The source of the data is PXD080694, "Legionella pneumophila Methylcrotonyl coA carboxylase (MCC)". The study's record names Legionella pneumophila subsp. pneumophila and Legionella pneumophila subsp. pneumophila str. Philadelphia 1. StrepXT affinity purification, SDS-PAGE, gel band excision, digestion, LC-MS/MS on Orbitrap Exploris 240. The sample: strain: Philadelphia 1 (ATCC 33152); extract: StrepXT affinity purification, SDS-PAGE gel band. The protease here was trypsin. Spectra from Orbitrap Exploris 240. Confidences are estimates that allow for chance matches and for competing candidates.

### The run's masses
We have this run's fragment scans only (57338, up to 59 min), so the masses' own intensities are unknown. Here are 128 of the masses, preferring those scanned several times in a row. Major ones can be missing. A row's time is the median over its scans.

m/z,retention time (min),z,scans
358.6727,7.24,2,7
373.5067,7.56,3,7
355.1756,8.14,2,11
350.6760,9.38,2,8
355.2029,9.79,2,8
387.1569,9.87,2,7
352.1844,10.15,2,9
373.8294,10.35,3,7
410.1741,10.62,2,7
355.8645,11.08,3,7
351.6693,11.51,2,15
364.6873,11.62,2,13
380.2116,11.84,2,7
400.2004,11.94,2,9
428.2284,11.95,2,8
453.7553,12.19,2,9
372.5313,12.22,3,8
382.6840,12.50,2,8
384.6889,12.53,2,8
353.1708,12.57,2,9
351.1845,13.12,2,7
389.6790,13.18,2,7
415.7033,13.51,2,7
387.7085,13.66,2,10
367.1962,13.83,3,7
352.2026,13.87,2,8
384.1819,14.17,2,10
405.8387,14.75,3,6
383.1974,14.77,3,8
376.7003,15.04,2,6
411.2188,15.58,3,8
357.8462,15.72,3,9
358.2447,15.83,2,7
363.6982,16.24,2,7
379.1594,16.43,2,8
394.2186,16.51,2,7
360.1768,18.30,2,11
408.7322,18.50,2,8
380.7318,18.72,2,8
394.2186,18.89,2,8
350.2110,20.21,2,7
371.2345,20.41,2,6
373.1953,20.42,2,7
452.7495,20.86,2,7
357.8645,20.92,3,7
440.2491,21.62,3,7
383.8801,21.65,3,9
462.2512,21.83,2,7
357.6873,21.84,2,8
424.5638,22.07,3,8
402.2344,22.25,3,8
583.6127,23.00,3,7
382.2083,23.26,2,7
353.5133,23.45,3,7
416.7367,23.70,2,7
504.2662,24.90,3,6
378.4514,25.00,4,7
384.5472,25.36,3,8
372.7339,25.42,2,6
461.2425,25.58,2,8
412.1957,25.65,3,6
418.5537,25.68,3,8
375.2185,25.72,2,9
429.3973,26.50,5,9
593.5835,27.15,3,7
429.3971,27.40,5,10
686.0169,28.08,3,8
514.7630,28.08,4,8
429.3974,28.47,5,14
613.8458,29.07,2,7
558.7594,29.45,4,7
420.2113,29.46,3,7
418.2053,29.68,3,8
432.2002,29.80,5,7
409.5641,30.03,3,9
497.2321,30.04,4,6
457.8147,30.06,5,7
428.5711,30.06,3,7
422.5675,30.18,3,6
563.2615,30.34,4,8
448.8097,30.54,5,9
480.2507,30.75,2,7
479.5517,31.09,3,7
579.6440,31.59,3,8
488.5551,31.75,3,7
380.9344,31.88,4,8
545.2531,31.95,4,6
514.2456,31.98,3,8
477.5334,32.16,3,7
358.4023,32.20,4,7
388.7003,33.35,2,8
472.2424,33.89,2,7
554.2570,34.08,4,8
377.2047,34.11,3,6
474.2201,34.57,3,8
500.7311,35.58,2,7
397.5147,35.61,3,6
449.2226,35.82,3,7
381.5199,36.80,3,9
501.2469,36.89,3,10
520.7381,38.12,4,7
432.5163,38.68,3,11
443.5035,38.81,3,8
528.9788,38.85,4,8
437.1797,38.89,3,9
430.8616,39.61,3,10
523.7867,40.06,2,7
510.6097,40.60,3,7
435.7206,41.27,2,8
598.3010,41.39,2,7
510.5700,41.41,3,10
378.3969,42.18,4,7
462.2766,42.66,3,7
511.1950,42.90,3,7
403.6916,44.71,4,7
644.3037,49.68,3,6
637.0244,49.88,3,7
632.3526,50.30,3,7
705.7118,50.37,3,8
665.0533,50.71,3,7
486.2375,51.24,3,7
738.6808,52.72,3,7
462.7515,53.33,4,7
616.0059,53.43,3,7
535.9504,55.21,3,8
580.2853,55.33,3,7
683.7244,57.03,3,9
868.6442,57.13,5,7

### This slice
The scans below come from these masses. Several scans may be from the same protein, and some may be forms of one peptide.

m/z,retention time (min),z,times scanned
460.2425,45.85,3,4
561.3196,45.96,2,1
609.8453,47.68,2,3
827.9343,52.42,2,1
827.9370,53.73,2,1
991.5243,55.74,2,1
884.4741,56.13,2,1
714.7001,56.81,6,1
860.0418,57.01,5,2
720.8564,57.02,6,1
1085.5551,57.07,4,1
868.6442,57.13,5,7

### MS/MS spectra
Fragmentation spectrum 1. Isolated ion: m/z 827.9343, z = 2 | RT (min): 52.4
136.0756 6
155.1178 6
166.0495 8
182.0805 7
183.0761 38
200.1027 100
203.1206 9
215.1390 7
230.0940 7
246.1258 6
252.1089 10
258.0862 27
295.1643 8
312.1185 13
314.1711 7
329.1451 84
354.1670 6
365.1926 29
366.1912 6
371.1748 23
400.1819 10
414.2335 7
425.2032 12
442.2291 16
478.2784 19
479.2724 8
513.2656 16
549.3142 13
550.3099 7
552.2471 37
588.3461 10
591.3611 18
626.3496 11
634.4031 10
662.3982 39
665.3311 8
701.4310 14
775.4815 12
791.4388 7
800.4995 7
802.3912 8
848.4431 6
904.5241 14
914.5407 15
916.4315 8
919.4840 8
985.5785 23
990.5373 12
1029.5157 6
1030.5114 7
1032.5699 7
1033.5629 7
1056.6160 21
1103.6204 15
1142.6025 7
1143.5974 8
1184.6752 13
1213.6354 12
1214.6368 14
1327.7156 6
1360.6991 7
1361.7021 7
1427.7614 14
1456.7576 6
Candidate peptides:
#1 AQEIALINHLPC(+57.02)IY (very high, 99%)
From: Propionyl CoA carboxylase beta subunit (lpg1827, Q5ZUH1)
Labelled peaks: 200.1027 -> b_2; 329.1451 -> b_3; 183.0761 -> b_2-NH3; 552.2471 -> y_4; 365.1926 -> int(INH); 371.1748 -> int(LPC(+57.02)); 478.2784 -> int(LINH); 442.2291 -> b_4; 513.2656 -> b_5; 1103.6204 -> b_10; 1214.6368 -> y_10 M+1; 312.1185 -> b_3-NH3; 425.2032 -> b_4-NH3; 990.5373 -> b_9; 1213.6354 -> y_10; 626.3496 -> b_6; 252.1089 -> int(NH); 916.4315 -> y_7; 1143.5974 -> y_9 M+1; 665.3311 -> y_5; 802.3912 -> y_6; 295.1643 -> y_2; 182.0805 -> y_1; 414.2335 -> a_4; 1030.5114 -> y_8 M+1; 1361.7021 -> b_12 M+1; 1360.6991 -> b_12; 314.1711 -> int(EIA); 1142.6025 -> y_9; 1456.7576 -> b_13-NH3; 1029.5157 -> y_8; 136.0756 -> immonium Y

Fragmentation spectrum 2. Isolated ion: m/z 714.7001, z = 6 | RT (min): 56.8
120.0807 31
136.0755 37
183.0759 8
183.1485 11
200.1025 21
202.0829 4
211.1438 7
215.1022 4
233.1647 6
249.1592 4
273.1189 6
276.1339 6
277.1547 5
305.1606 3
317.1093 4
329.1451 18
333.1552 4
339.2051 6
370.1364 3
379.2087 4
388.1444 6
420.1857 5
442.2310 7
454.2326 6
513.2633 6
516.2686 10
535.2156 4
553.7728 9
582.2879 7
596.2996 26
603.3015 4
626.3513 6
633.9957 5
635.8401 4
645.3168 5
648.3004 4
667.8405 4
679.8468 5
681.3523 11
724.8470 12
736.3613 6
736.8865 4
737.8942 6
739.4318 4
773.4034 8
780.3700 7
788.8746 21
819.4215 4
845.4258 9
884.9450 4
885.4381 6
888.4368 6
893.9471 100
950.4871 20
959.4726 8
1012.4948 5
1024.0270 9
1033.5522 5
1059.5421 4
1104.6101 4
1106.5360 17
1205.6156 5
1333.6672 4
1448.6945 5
Compared with scan 1, the neutral mass is about 2628.30 Da heavier. The peaks in common include that scan's b_2, b_3, b_4, b_5 and b_6.
Candidate peptides:
#1 AQEIALIN(+0.98)HLPC(+57.02)IYLVDSGGAFLPLQDQVFADKEHFGR (high, 95%)
From: Propionyl CoA carboxylase beta subunit (lpg1827, Q5ZUH1)
Labelled peaks: 893.9471 -> y_15^2; 136.0755 -> immonium Y; 120.0807 -> immonium F; 596.2996 -> y_15^3; 788.8746 -> y_13^2; 200.1025 -> b_2; 950.4871 -> y_16^2; 329.1451 -> b_3; 1106.5360 -> y_9; 724.8470 -> y_12^2; 681.3523 -> b_12^2; 183.1485 -> int(LP-CO); 516.2686 -> y_4; 845.4258 -> y_14^2; 553.7728 -> y_9^2; 1024.0270 -> y_17^2; 959.4726 -> y_8; 773.4034 -> y_6; 183.0759 -> b_2-NH3; 780.3700 -> y_13-NH3^2; 211.1438 -> int(LP); 582.2879 -> int(PLQDQ); 442.2310 -> b_4; 737.8942 -> b_13^2; 339.2051 -> int(PLQ); 885.4381 -> y_15-NH3^2; 513.2633 -> b_5; 888.4368 -> y_7; 454.2326 -> int(PLQD); 276.1339 -> int(GAF); 626.3513 -> b_6; 273.1189 -> int(SGGA); 1205.6156 -> y_10; 633.9957 -> y_16^3; 1448.6945 -> y_12; 277.1547 -> int(IY); 645.3168 -> y_5; 215.1022 -> int(VD); 249.1592 -> int(IY-CO); 1333.6672 -> y_11; 333.1552 -> int(GGAF); 317.1093 -> int(DSGG); 202.0829 -> int(SGG); 1104.6101 -> b_10; 739.4318 -> b_7; 1059.5421 -> y_18^2; 603.3015 -> y_10^2; 379.2087 -> y_3; 884.9450 -> y_15-H2O^2; 819.4215 -> b_14^2

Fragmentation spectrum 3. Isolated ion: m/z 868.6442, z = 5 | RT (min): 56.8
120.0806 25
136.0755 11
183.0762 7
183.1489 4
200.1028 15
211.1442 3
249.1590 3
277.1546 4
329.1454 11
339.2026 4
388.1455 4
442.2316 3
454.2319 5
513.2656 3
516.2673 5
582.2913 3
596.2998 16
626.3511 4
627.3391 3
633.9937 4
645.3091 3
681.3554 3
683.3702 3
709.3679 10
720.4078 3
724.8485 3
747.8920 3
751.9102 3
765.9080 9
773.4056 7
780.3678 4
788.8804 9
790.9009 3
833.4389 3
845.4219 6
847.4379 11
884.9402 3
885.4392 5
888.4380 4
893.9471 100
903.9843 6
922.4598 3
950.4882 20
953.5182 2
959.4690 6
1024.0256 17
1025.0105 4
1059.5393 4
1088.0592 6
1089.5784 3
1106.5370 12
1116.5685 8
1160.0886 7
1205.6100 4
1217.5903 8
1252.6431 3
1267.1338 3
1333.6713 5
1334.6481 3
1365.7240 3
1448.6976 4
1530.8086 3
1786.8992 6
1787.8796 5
Relative to scan 2, the neutral mass is about 56.03 Da heavier. Shared peaks include that scan's y_13^2, y_14^2, y_15^2, y_15^3, y_16^2, y_16^3, y_17^2 and y_18^2. Moved by the same mass, divided by the ion's charge: scan 2's b_12^2 to 709.3679, b_13^2 to 765.9080, b_14^2 to 847.4379.
Candidate peptides:
#1 AQEIALINH(+57.02)LPC(+57.02)IYLVDSGGAFLPLQDQVFADKEHFGR (moderate, 70%)
From: Propionyl CoA carboxylase beta subunit (lpg1827, Q5ZUH1), if the peptide is right
Labelled peaks: 893.9471 -> y_15^2; 120.0806 -> immonium F; 950.4882 -> y_16^2; 1024.0256 -> y_17^2; 596.2998 -> y_15^3; 200.1028 -> b_2; 1106.5370 -> y_9; 136.0755 -> immonium Y; 329.1454 -> b_3; 847.4379 -> b_14^2; 709.3679 -> b_12^2; 765.9080 -> b_13^2; 788.8804 -> y_13^2; 1116.5685 -> y_20^2; 1217.5903 -> y_22^2; 183.0762 -> b_2-NH3; 773.4056 -> y_6; 1160.0886 -> y_21^2; 1786.8992 -> y_15; 1088.0592 -> y_19^2; 845.4219 -> y_14^2; 903.9843 -> b_15^2; 959.4690 -> y_8; 1333.6713 -> y_11; 454.2319 -> int(PLQD); 516.2673 -> y_4; 885.4392 -> y_15-NH3^2; 183.1489 -> int(LP-CO); 1448.6976 -> y_12; 780.3678 -> y_13-NH3^2; 888.4380 -> y_7; 1205.6100 -> y_10; 633.9937 -> y_16^3; 1059.5393 -> y_18^2; 339.2026 -> int(PLQ); 277.1546 -> int(IY); 626.3511 -> b_6; 645.3091 -> y_5; 1530.8086 -> b_13; 442.2316 -> b_4; 724.8485 -> y_12^2; 681.3554 -> int(PLQDQV); 513.2656 -> b_5; 211.1442 -> int(LP); 1267.1338 -> y_23^2; 884.9402 -> y_15-H2O^2; 582.2913 -> int(PLQDQ); 249.1590 -> int(IY-CO); 953.5182 -> b_16^2

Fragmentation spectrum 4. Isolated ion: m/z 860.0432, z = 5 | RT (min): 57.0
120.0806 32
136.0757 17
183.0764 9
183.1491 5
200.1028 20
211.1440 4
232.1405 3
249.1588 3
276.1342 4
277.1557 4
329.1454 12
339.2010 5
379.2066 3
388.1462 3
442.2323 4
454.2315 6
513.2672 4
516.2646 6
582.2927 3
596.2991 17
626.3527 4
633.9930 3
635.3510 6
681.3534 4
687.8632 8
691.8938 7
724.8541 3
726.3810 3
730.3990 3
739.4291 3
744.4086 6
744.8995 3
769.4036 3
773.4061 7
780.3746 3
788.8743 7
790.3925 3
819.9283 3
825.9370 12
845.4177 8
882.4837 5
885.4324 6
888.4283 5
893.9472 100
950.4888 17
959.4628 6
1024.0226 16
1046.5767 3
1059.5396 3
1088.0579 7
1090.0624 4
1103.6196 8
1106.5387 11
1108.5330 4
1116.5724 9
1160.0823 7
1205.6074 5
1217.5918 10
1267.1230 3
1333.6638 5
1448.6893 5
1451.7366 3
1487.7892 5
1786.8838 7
Relative to scan 2, this peptide measures about 13.02 Da heavier. The peaks in common include that scan's y_13^2, y_14^2, y_15^2, y_15^3, y_16^2, y_16^3, y_17^2 and y_18^2. Moved by the same mass, divided by the ion's charge: that scan's b_12^2 to 687.8632, b_13^2 to 744.4086, b_14^2 to 825.9370.
Candidate peptides:
#1 AQEIALINHLPC(+71.04)IYLVDSGGAFLPLQDQVFADKEHFGR (moderate, 70%)
From: Propionyl CoA carboxylase beta subunit (lpg1827, Q5ZUH1), if the peptide is right
Labelled peaks: 893.9472 -> y_15^2; 120.0806 -> immonium F; 200.1028 -> b_2; 950.4888 -> y_16^2; 136.0757 -> immonium Y; 596.2991 -> y_15^3; 1024.0226 -> y_17^2; 825.9370 -> b_14^2; 329.1454 -> b_3; 1106.5387 -> y_9; 1217.5918 -> y_22^2; 183.0764 -> b_2-NH3; 1116.5724 -> y_20^2; 687.8632 -> b_12^2; 1103.6196 -> b_10; 845.4177 -> y_14^2; 1088.0579 -> y_19^2; 773.4061 -> y_6; 788.8743 -> y_13^2; 1786.8838 -> y_15; 1160.0823 -> y_21^2; 744.4086 -> b_13^2; 885.4324 -> y_15-NH3^2; 454.2315 -> int(PLQD); 516.2646 -> y_4; 959.4628 -> y_8; 183.1491 -> int(LP-CO); 882.4837 -> b_15^2; 888.4283 -> y_7; 1448.6893 -> y_12; 1205.6074 -> y_10; 1487.7892 -> b_13; 1333.6638 -> y_11; 339.2010 -> int(PLQ); 277.1557 -> int(IY); 1090.0624 -> b_20^2; 626.3527 -> b_6; 211.1440 -> int(LP); 681.3534 -> int(PLQDQV); 513.2672 -> b_5; 442.2323 -> b_4; 276.1342 -> int(GAF); 633.9930 -> y_16^3; 780.3746 -> y_13-NH3^2; 739.4291 -> b_7; 249.1588 -> int(IY-CO); 232.1405 -> y_2; 1059.5396 -> y_18^2; 379.2066 -> y_3; 724.8541 -> y_12^2; 1267.1230 -> y_23^2

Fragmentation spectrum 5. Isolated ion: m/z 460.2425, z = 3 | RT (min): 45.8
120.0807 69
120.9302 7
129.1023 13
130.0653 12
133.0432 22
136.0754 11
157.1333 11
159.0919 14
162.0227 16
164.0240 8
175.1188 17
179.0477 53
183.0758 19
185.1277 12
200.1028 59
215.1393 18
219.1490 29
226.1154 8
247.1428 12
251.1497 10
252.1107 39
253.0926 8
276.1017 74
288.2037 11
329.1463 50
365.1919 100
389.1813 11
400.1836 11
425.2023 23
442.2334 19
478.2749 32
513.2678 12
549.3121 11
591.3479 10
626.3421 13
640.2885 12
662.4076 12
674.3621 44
Compared with scan 1, the neutral mass is about 276.15 Da lighter. The peaks in common include that scan's b_2, b_3, b_4, b_5 and b_6. Moved by the same mass: scan 1's y_4 to 276.1017 (y_2 here), y_5 to 389.1813 (y_3 here), y_7 to 640.2885 (y_5 here).
Candidate peptides:
#1 AQEIALINHLPC(+57.02) (very high, 99%)
From: Propionyl CoA carboxylase beta subunit (lpg1827, Q5ZUH1)
Labelled peaks: 365.1919 -> int(INH); 276.1017 -> y_2; 200.1028 -> b_2; 179.0477 -> y_1; 329.1463 -> b_3; 478.2749 -> int(LINH); 425.2023 -> b_4-NH3; 133.0432 -> immonium C(cam); 442.2334 -> b_4; 183.0758 -> b_2-NH3; 626.3421 -> b_6; 640.2885 -> y_5; 513.2678 -> b_5; 389.1813 -> y_3

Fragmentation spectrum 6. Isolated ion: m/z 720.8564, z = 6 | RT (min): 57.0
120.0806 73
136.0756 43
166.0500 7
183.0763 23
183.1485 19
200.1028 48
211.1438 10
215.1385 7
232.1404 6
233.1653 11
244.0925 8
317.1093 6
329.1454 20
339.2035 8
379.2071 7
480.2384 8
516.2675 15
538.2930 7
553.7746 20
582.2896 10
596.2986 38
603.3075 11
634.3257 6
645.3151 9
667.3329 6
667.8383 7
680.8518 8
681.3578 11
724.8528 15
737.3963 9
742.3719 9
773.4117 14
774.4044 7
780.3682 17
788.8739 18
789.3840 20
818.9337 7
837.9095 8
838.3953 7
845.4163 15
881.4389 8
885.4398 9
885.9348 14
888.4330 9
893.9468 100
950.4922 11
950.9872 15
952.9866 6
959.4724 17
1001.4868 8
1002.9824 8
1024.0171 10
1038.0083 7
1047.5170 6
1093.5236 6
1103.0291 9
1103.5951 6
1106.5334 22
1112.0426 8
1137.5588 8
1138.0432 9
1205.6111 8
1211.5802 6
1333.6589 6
Relative to scan 2, this peptide measures about 36.94 Da heavier. Recurring here: that scan's y_11, y_12^2, y_13^2, y_14^2, y_15^2, y_15^3, y_16^2 and y_17^2.
Candidate peptides:
#1 AQEIALINHLPC(+57.02)IYLVDSGGAFLPLQDQVFADKEHFGR + a calcium ion in place of two protons (+37.947 Da) (site open) (high, 90%)
From: Propionyl CoA carboxylase beta subunit (lpg1827, Q5ZUH1)
Labelled peaks: 893.9468 -> y_15^2; 120.0806 -> immonium F; 200.1028 -> b_2; 136.0756 -> immonium Y; 596.2986 -> y_15^3; 183.0763 -> b_2-NH3; 1106.5334 -> y_9; 553.7746 -> y_9^2; 329.1454 -> b_3; 183.1485 -> int(LP-CO); 788.8739 -> y_13^2; 780.3682 -> y_13-NH3^2; 959.4724 -> y_8; 845.4163 -> y_14^2; 516.2675 -> y_4; 724.8528 -> y_12^2; 950.9872 -> y_16^2 M+1; 773.4117 -> y_6; 885.9348 -> y_15-NH3^2 M+1; 603.3075 -> y_10^2; 950.4922 -> y_16^2; 681.3578 -> int(PLQDQV); 582.2896 -> int(PLQDQ); 211.1438 -> int(LP); 1024.0171 -> y_17^2; 885.4398 -> y_15-NH3^2; 888.4330 -> y_7; 737.3963 -> b_13^2; 645.3151 -> y_5; 244.0925 -> int(QD); 480.2384 -> y_8^2; 1001.4868 -> b_17^2; 1137.5588 -> b_21^2; 680.8518 -> b_12^2; 1205.6111 -> y_10; 339.2035 -> int(PLQ); 379.2071 -> y_3; 667.8383 -> y_11^2 M+1; 818.9337 -> b_14^2; 667.3329 -> y_11^2; 232.1404 -> y_2; 1093.5236 -> b_20-NH3^2; 1333.6589 -> y_11

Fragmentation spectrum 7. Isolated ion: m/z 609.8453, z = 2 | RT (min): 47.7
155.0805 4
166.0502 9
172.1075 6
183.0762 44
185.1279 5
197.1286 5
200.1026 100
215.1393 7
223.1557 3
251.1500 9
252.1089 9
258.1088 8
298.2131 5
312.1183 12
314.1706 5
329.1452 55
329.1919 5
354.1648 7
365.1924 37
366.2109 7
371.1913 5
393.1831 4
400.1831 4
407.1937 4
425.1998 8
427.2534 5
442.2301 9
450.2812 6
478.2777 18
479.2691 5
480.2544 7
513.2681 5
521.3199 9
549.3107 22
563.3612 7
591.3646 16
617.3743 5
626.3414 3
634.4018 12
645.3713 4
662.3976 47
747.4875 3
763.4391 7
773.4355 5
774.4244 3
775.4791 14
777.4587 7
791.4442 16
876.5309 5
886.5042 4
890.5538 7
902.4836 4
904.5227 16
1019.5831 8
Against scan 5, the neutral mass is about 160.03 Da lighter. The peaks in common include scan 5's b_2, b_3, b_4, b_5 and b_6. Shifted by that mass: that scan's y_5 to 480.2544 (y_4 here).
Candidate peptides:
#1 AQEIALINHLP (very high, 99%)
From: Propionyl CoA carboxylase beta subunit (lpg1827, Q5ZUH1)
Labelled peaks: 200.1026 -> b_2; 329.1452 -> b_3; 183.0762 -> b_2-NH3; 365.1924 -> int(INH); 478.2777 -> int(LINH); 312.1183 -> b_3-NH3; 442.2301 -> b_4; 252.1089 -> int(NH); 251.1500 -> int(HL); 258.1088 -> int(QE); 1019.5831 -> y_9; 425.1998 -> b_4-NH3; 777.4587 -> y_7; 480.2544 -> y_4; 366.2109 -> y_3; 890.5538 -> y_8; 172.1075 -> a_2; 513.2681 -> b_5; 427.2534 -> int(EIAL); 298.2131 -> int(IAL); 371.1913 -> int(QEI); 185.1279 -> int(IA); 314.1706 -> int(EIA); 223.1557 -> int(HL-CO); 626.3414 -> b_6

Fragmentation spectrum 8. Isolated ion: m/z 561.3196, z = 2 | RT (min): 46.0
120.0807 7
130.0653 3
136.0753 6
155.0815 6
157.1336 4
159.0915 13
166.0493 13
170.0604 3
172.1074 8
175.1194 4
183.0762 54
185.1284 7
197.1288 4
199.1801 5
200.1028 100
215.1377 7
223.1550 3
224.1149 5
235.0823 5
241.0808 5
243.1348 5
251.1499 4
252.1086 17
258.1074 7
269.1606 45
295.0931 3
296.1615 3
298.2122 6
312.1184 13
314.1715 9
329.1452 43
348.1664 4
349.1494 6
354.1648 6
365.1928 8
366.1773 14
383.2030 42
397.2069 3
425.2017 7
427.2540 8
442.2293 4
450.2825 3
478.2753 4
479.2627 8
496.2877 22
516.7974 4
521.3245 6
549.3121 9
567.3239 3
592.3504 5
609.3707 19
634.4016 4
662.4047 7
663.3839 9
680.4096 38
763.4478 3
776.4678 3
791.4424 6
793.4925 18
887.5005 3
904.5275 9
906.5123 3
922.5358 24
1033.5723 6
Against scan 7, the neutral mass is about 97.05 Da lighter. Shared peaks include that scan's b_2, b_3 and b_4. Shifted by that mass: scan 7's y_3 to 269.1606 (y_2 here), y_4 to 383.2030 (y_3 here), y_7 to 680.4096 (y_6 here), y_8 to 793.4925 (y_7 here), y_9 to 922.5358 (y_8 here).
Candidate peptides:
#1 AQEIALINHL (very high, 99%)
From: Propionyl CoA carboxylase beta subunit (lpg1827, Q5ZUH1)
Labelled peaks: 200.1028 -> b_2; 183.0762 -> b_2-NH3; 269.1606 -> y_2; 329.1452 -> b_3; 383.2030 -> y_3; 680.4096 -> y_6; 922.5358 -> y_8; 496.2877 -> y_4; 609.3707 -> y_5; 793.4925 -> y_7; 252.1086 -> int(NH); 366.1773 -> y_3-NH3; 312.1184 -> b_3-NH3; 314.1715 -> int(EIA); 663.3839 -> y_6-NH3; 904.5275 -> y_8-H2O; 172.1074 -> a_2; 365.1928 -> y_3-H2O; 427.2540 -> int(EIAL); 479.2627 -> y_4-NH3; 215.1377 -> int(EI-CO); 258.1074 -> int(QE); 425.2017 -> b_4-NH3; 185.1284 -> int(IA); 298.2122 -> int(IAL); 1033.5723 -> y_9-NH3; 592.3504 -> y_5-NH3; 243.1348 -> int(EI); 224.1149 -> int(NH-CO); 251.1499 -> y_2-H2O; 478.2753 -> y_4-H2O; 442.2293 -> b_4; 157.1336 -> int(IA-CO); 516.7974 -> y_9-H2O^2; 776.4678 -> y_7-NH3; 296.1615 -> int(EIA-H2O)

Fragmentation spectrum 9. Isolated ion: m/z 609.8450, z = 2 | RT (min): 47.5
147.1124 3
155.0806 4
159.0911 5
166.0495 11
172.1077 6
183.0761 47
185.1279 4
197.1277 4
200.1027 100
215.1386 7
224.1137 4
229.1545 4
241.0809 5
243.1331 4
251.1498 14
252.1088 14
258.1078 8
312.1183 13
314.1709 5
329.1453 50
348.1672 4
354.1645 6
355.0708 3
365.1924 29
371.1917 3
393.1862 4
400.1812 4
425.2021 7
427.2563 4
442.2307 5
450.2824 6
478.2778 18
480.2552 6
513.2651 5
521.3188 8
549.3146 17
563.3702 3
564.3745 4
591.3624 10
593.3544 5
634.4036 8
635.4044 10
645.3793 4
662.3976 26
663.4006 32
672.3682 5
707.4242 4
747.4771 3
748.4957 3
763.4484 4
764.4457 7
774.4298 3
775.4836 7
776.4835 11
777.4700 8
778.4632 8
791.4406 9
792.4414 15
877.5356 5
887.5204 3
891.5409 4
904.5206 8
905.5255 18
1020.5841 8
The same precursor as scan 7 and at about the same time. Recurring here: scan 7's b_2, b_3, b_4, b_5, y_4 and y_7.
Candidate peptides:
#1 AQEIALINHLP (very high, 99%)
From: Propionyl CoA carboxylase beta subunit (lpg1827, Q5ZUH1)
Labelled peaks: 200.1027 -> b_2; 329.1453 -> b_3; 183.0761 -> b_2-NH3; 365.1924 -> int(INH); 478.2778 -> int(LINH); 312.1183 -> b_3-NH3; 777.4700 -> y_7; 425.2021 -> b_4-NH3; 172.1077 -> a_2; 480.2552 -> y_4; 442.2307 -> b_4; 314.1709 -> int(EIA); 513.2651 -> b_5; 427.2563 -> int(EIAL); 229.1545 -> y_2; 371.1917 -> int(QEI)

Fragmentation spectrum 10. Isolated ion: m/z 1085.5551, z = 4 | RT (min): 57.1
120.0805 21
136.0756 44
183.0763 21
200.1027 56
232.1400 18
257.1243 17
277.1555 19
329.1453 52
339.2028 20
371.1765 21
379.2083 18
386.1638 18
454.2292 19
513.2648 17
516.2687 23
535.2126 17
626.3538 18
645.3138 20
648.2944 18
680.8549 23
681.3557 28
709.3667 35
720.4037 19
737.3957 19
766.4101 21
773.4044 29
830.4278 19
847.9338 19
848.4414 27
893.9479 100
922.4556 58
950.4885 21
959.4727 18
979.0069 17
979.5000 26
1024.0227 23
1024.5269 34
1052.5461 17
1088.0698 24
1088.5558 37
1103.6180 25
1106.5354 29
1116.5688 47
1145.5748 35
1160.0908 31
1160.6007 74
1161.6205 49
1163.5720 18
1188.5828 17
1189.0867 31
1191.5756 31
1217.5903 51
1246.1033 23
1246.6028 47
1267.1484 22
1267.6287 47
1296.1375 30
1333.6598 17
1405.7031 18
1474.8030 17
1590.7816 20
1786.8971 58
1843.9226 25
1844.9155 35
Candidate peptides: unknown

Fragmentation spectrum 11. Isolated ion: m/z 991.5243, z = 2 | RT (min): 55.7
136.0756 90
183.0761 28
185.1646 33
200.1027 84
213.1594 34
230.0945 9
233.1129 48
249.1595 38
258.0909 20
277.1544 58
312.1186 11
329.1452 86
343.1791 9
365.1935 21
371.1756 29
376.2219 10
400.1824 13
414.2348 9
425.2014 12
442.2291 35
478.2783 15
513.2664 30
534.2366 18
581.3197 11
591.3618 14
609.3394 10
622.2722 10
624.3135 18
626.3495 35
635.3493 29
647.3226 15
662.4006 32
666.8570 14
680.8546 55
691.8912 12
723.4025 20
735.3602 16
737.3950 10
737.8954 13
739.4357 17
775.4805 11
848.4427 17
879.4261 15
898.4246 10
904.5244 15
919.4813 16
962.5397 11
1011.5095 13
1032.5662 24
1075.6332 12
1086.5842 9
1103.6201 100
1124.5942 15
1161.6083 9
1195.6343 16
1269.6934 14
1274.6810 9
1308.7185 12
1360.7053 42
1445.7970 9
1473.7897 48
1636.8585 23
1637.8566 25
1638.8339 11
Compared with scan 1, this peptide measures about 327.18 Da heavier. Recurring here: scan 1's b_2, b_3, b_4, b_5, b_6, b_10 and b_12. Shifted by that mass: scan 1's y_4 to 879.4261 (y_7 here).
Candidate peptides:
#1 AQEIALINHLPC(+57.02)IYLVD (very high, 99%)
From: Propionyl CoA carboxylase beta subunit (lpg1827, Q5ZUH1)
Labelled peaks: 1103.6201 -> b_10; 136.0756 -> immonium Y; 329.1452 -> b_3; 200.1027 -> b_2; 277.1544 -> int(IY); 680.8546 -> b_12^2; 233.1129 -> y_2; 1473.7897 -> b_13; 1360.7053 -> b_12; 249.1595 -> int(IY-CO); 626.3495 -> b_6; 442.2291 -> b_4; 213.1594 -> int(LV); 185.1646 -> int(LV-CO); 513.2664 -> b_5; 371.1756 -> int(LPC(+57.02)); 183.0761 -> b_2-NH3; 1637.8566 -> b_14 M+1; 1636.8585 -> b_14; 365.1935 -> int(INH); 258.0909 -> int(PC(+57.02)); 534.2366 -> int(PC(+57.02)IY); 739.4357 -> b_7; 647.3226 -> int(PC(+57.02)IYL); 879.4261 -> y_7; 478.2783 -> int(LINH); 737.8954 -> b_13^2 M+1; 425.2014 -> b_4-NH3; 312.1186 -> b_3-NH3; 737.3950 -> b_13^2; 376.2219 -> int(YLV); 230.0945 -> int(PC(+57.02)-CO); 414.2348 -> a_4; 1086.5842 -> b_10-NH3; 1445.7970 -> a_13

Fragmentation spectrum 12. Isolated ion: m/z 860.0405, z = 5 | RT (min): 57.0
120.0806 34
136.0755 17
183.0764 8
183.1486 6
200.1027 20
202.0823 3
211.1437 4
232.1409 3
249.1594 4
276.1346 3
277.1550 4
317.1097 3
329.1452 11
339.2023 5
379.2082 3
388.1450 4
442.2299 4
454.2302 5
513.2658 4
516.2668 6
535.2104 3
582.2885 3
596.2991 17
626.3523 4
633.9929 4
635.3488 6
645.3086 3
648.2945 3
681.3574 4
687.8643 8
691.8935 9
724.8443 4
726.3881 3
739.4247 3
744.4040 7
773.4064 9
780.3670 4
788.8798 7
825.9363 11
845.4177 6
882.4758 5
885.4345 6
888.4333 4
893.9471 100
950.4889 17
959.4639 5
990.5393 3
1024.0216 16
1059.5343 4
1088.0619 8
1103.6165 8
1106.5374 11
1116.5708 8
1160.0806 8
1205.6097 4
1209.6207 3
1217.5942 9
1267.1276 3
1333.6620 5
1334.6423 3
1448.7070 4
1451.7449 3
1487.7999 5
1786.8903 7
Against scan 2, this peptide measures about 13.01 Da heavier. Recurring here: that scan's y_13^2, y_14^2, y_15^2, y_15^3, y_16^2, y_16^3, y_17^2 and y_18^2. Moved by the same mass, divided by the ion's charge: scan 2's b_12^2 to 687.8643, b_13^2 to 744.4040, b_14^2 to 825.9363.
Candidate peptides:
#1 AQEIALINHLPC(+71.04)IYLVDSGGAFLPLQDQVFADKEHFGR (moderate, 75%)
From: Propionyl CoA carboxylase beta subunit (lpg1827, Q5ZUH1), if the peptide is right
Labelled peaks: 893.9471 -> y_15^2; 120.0806 -> immonium F; 200.1027 -> b_2; 950.4889 -> y_16^2; 596.2991 -> y_15^3; 136.0755 -> immonium Y; 1024.0216 -> y_17^2; 329.1452 -> b_3; 825.9363 -> b_14^2; 1106.5374 -> y_9; 1217.5942 -> y_22^2; 773.4064 -> y_6; 687.8643 -> b_12^2; 1088.0619 -> y_19^2; 183.0764 -> b_2-NH3; 1160.0806 -> y_21^2; 1103.6165 -> b_10; 1116.5708 -> y_20^2; 788.8798 -> y_13^2; 744.4040 -> b_13^2; 1786.8903 -> y_15; 885.4345 -> y_15-NH3^2; 845.4177 -> y_14^2; 183.1486 -> int(LP-CO); 516.2668 -> y_4; 959.4639 -> y_8; 339.2023 -> int(PLQ); 1333.6620 -> y_11; 882.4758 -> b_15^2; 454.2302 -> int(PLQD); 1487.7999 -> b_13; 1448.7070 -> y_12; 277.1550 -> int(IY); 724.8443 -> y_12^2; 211.1437 -> int(LP); 1205.6097 -> y_10; 249.1594 -> int(IY-CO); 626.3523 -> b_6; 633.9929 -> y_16^3; 888.4333 -> y_7; 681.3574 -> int(PLQDQV); 1059.5343 -> y_18^2; 513.2658 -> b_5; 780.3670 -> y_13-NH3^2; 442.2299 -> b_4; 317.1097 -> int(DSGG); 1267.1276 -> y_23^2; 232.1409 -> y_2; 379.2082 -> y_3; 276.1346 -> int(GAF); 202.0823 -> int(SGG); 582.2885 -> int(PLQDQ); 990.5393 -> b_9; 645.3086 -> y_5; 739.4247 -> b_7

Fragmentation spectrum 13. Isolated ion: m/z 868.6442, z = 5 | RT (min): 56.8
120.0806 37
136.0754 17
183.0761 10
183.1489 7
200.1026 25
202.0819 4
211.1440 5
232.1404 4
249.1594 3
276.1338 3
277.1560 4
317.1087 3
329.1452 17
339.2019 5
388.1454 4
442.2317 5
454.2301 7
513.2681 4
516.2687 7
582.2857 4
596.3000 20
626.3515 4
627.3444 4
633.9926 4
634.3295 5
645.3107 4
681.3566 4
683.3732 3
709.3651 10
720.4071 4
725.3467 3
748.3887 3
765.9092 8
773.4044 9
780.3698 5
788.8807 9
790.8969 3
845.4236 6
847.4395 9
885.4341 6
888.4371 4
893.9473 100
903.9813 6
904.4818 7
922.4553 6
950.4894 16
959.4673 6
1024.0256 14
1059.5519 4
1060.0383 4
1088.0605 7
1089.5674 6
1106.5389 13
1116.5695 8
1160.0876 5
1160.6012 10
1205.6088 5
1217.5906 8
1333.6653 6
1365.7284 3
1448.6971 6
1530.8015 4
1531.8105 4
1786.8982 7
Against scan 6, the neutral mass is about 19.09 Da heavier. The peaks in common include scan 6's y_10, y_11, y_13^2, y_14^2, y_15^2, y_15^3, y_16^2 and y_17^2.
Candidate peptides:
#1 AQEIALINH(+57.02)LPC(+57.02)IYLVDSGGAFLPLQDQVFADKEHFGR (moderate, 65%)
From: Propionyl CoA carboxylase beta subunit (lpg1827, Q5ZUH1), if the peptide is right
Labelled peaks: 893.9473 -> y_15^2; 120.0806 -> immonium F; 200.1026 -> b_2; 596.3000 -> y_15^3; 136.0754 -> immonium Y; 329.1452 -> b_3; 950.4894 -> y_16^2; 1024.0256 -> y_17^2; 1106.5389 -> y_9; 183.0761 -> b_2-NH3; 709.3651 -> b_12^2; 847.4395 -> b_14^2; 773.4044 -> y_6; 788.8807 -> y_13^2; 1217.5906 -> y_22^2; 1116.5695 -> y_20^2; 765.9092 -> b_13^2; 904.4818 -> b_15^2 M+1; 183.1489 -> int(LP-CO); 1786.8982 -> y_15; 516.2687 -> y_4; 454.2301 -> int(PLQD); 1088.0605 -> y_19^2; 885.4341 -> y_15-NH3^2; 959.4673 -> y_8; 845.4236 -> y_14^2; 903.9813 -> b_15^2; 1448.6971 -> y_12; 1333.6653 -> y_11; 1160.0876 -> y_21^2; 634.3295 -> y_16^3 M+1; 442.2317 -> b_4; 780.3698 -> y_13-NH3^2; 211.1440 -> int(LP); 339.2019 -> int(PLQ); 1205.6088 -> y_10; 277.1560 -> int(IY); 681.3566 -> int(PLQDQV); 1531.8105 -> b_13 M+1; 582.2857 -> int(PLQDQ); 888.4371 -> y_7; 626.3515 -> b_6; 645.3107 -> y_5; 232.1404 -> y_2; 1530.8015 -> b_13; 513.2681 -> b_5; 1059.5519 -> y_18^2; 202.0819 -> int(SGG); 633.9926 -> y_16^3; 276.1338 -> int(GAF); 317.1087 -> int(DSGG); 249.1594 -> int(IY-CO)

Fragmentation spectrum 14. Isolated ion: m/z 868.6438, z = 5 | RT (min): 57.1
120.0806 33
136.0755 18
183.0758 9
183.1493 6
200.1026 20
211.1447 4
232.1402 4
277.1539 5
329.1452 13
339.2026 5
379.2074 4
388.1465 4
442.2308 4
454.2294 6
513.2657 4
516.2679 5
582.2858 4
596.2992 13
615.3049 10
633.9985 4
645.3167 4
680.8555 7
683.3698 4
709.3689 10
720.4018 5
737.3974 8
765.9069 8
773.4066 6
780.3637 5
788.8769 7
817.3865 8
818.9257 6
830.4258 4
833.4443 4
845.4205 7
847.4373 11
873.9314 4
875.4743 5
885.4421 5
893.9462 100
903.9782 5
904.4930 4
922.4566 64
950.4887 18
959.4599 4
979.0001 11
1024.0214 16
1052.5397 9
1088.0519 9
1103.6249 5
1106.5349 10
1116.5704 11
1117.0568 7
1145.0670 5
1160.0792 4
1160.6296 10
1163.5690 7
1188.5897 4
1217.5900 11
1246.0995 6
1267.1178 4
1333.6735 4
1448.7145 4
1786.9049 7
Candidate peptides: no reliable match

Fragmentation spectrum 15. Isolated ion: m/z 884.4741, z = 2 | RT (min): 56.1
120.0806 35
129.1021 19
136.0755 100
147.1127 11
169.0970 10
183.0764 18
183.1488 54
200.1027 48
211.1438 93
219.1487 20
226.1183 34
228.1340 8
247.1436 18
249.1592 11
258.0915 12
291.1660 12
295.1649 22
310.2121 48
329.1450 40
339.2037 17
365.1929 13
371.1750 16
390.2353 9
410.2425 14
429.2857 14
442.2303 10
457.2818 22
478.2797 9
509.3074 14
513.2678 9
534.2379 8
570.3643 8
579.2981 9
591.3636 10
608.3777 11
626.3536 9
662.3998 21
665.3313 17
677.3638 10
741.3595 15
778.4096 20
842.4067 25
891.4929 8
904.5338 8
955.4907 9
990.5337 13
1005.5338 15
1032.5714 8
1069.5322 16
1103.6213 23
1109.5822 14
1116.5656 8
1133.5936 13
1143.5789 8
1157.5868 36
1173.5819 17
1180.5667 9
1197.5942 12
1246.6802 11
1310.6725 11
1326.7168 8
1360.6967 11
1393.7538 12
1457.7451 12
Relative to scan 1, this peptide measures about 113.08 Da heavier. Shared peaks include that scan's b_2, b_3, b_4, b_5, b_6, b_9, b_10 and b_12. Moved by the same mass: scan 1's y_1 to 295.1649 (y_2 here), y_4 to 665.3313 (y_5 here), y_5 to 778.4096 (y_6 here), y_10 to 1326.7168 (y_11 here).
Candidate peptides:
#1 AQEIALINHLPC(+57.02)IYL (very high, 99%)
From: Propionyl CoA carboxylase beta subunit (lpg1827, Q5ZUH1)
Labelled peaks: 136.0755 -> immonium Y; 200.1027 -> b_2; 329.1450 -> b_3; 1103.6213 -> b_10; 295.1649 -> y_2; 778.4096 -> y_6; 183.0764 -> b_2-NH3; 665.3313 -> y_5; 371.1750 -> int(LPC(+57.02)); 990.5337 -> b_9; 365.1929 -> int(INH); 1360.6967 -> b_12; 442.2303 -> b_4; 626.3536 -> b_6; 478.2797 -> int(LINH); 390.2353 -> y_3-H2O; 513.2678 -> b_5; 1326.7168 -> y_11; 534.2379 -> int(PC(+57.02)IY)

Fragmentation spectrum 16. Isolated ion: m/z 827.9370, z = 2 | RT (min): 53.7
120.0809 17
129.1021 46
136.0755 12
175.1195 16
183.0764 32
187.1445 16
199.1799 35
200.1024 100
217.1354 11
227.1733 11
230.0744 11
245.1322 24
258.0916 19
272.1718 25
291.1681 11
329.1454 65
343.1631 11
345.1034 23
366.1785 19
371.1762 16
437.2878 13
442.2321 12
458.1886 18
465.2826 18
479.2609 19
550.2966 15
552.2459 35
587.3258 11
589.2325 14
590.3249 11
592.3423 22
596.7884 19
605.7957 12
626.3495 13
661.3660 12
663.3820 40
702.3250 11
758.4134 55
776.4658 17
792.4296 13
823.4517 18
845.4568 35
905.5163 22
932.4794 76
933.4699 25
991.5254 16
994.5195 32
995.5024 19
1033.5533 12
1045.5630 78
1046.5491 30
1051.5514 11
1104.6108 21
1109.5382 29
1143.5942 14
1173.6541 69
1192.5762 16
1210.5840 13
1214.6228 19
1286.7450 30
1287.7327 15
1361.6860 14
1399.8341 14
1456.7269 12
Same precursor as scan 1. Shared peaks include that scan's b_2, b_3, b_4, b_6 and y_4.
Candidate peptides:
#1 AQEIALINHLPC(+57.02)IY (low, 60%)
From: Propionyl CoA carboxylase beta subunit (lpg1827, Q5ZUH1), if the peptide is right
Labelled peaks: 200.1024 -> b_2; 329.1454 -> b_3; 552.2459 -> y_4; 183.0764 -> b_2-NH3; 626.3495 -> b_6; 442.2321 -> b_4; 136.0755 -> immonium Y

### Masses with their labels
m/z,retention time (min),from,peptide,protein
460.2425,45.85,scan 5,AQEIALINHLPC(+57.02),Propionyl CoA carboxylase beta subunit (Q5ZUH1)
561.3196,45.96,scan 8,AQEIALINHL,Propionyl CoA carboxylase beta subunit (Q5ZUH1)
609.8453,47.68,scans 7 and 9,AQEIALINHLP,Propionyl CoA carboxylase beta subunit (Q5ZUH1)
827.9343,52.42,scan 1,AQEIALINHLPC(+57.02)IY,Propionyl CoA carboxylase beta subunit (Q5ZUH1)
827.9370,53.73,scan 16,AQEIALINHLPC(+57.02)IY (uncertain),"Propionyl CoA carboxylase beta subunit (Q5ZUH1), if the peptide is right"
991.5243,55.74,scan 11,AQEIALINHLPC(+57.02)IYLVD,Propionyl CoA carboxylase beta subunit (Q5ZUH1)
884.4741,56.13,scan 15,AQEIALINHLPC(+57.02)IYL,Propionyl CoA carboxylase beta subunit (Q5ZUH1)
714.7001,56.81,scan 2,AQEIALIN(+0.98)HLPC(+57.02)IYLVDSGGAFLPLQDQVFADKEHFGR,Propionyl CoA carboxylase beta subunit (Q5ZUH1)
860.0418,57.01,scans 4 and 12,AQEIALINHLPC(+71.04)IYLVDSGGAFLPLQDQVFADKEHFGR (uncertain),"Propionyl CoA carboxylase beta subunit (Q5ZUH1), if the peptide is right"
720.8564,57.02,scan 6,AQEIALINHLPC(+57.02)IYLVDSGGAFLPLQDQVFADKEHFGR + a calcium ion in place of two protons (+37.947 Da) (site open),Propionyl CoA carboxylase beta subunit (Q5ZUH1)
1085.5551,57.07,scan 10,unassigned,-
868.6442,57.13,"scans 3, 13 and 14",AQEIALINH(+57.02)LPC(+57.02)IYLVDSGGAFLPLQDQVFADKEHFGR (uncertain),"Propionyl CoA carboxylase beta subunit (Q5ZUH1), if the peptide is right"

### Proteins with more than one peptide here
- Scans 1, 2, 5, 6, 7, 8, 9, 11 and 15: 7 peptides of Propionyl CoA carboxylase beta subunit (lpg1827, Q5ZUH1). These scans cover residues 128-165 of its 535 residues. Scans 3, 4, 12, 13 and 16 may belong here too.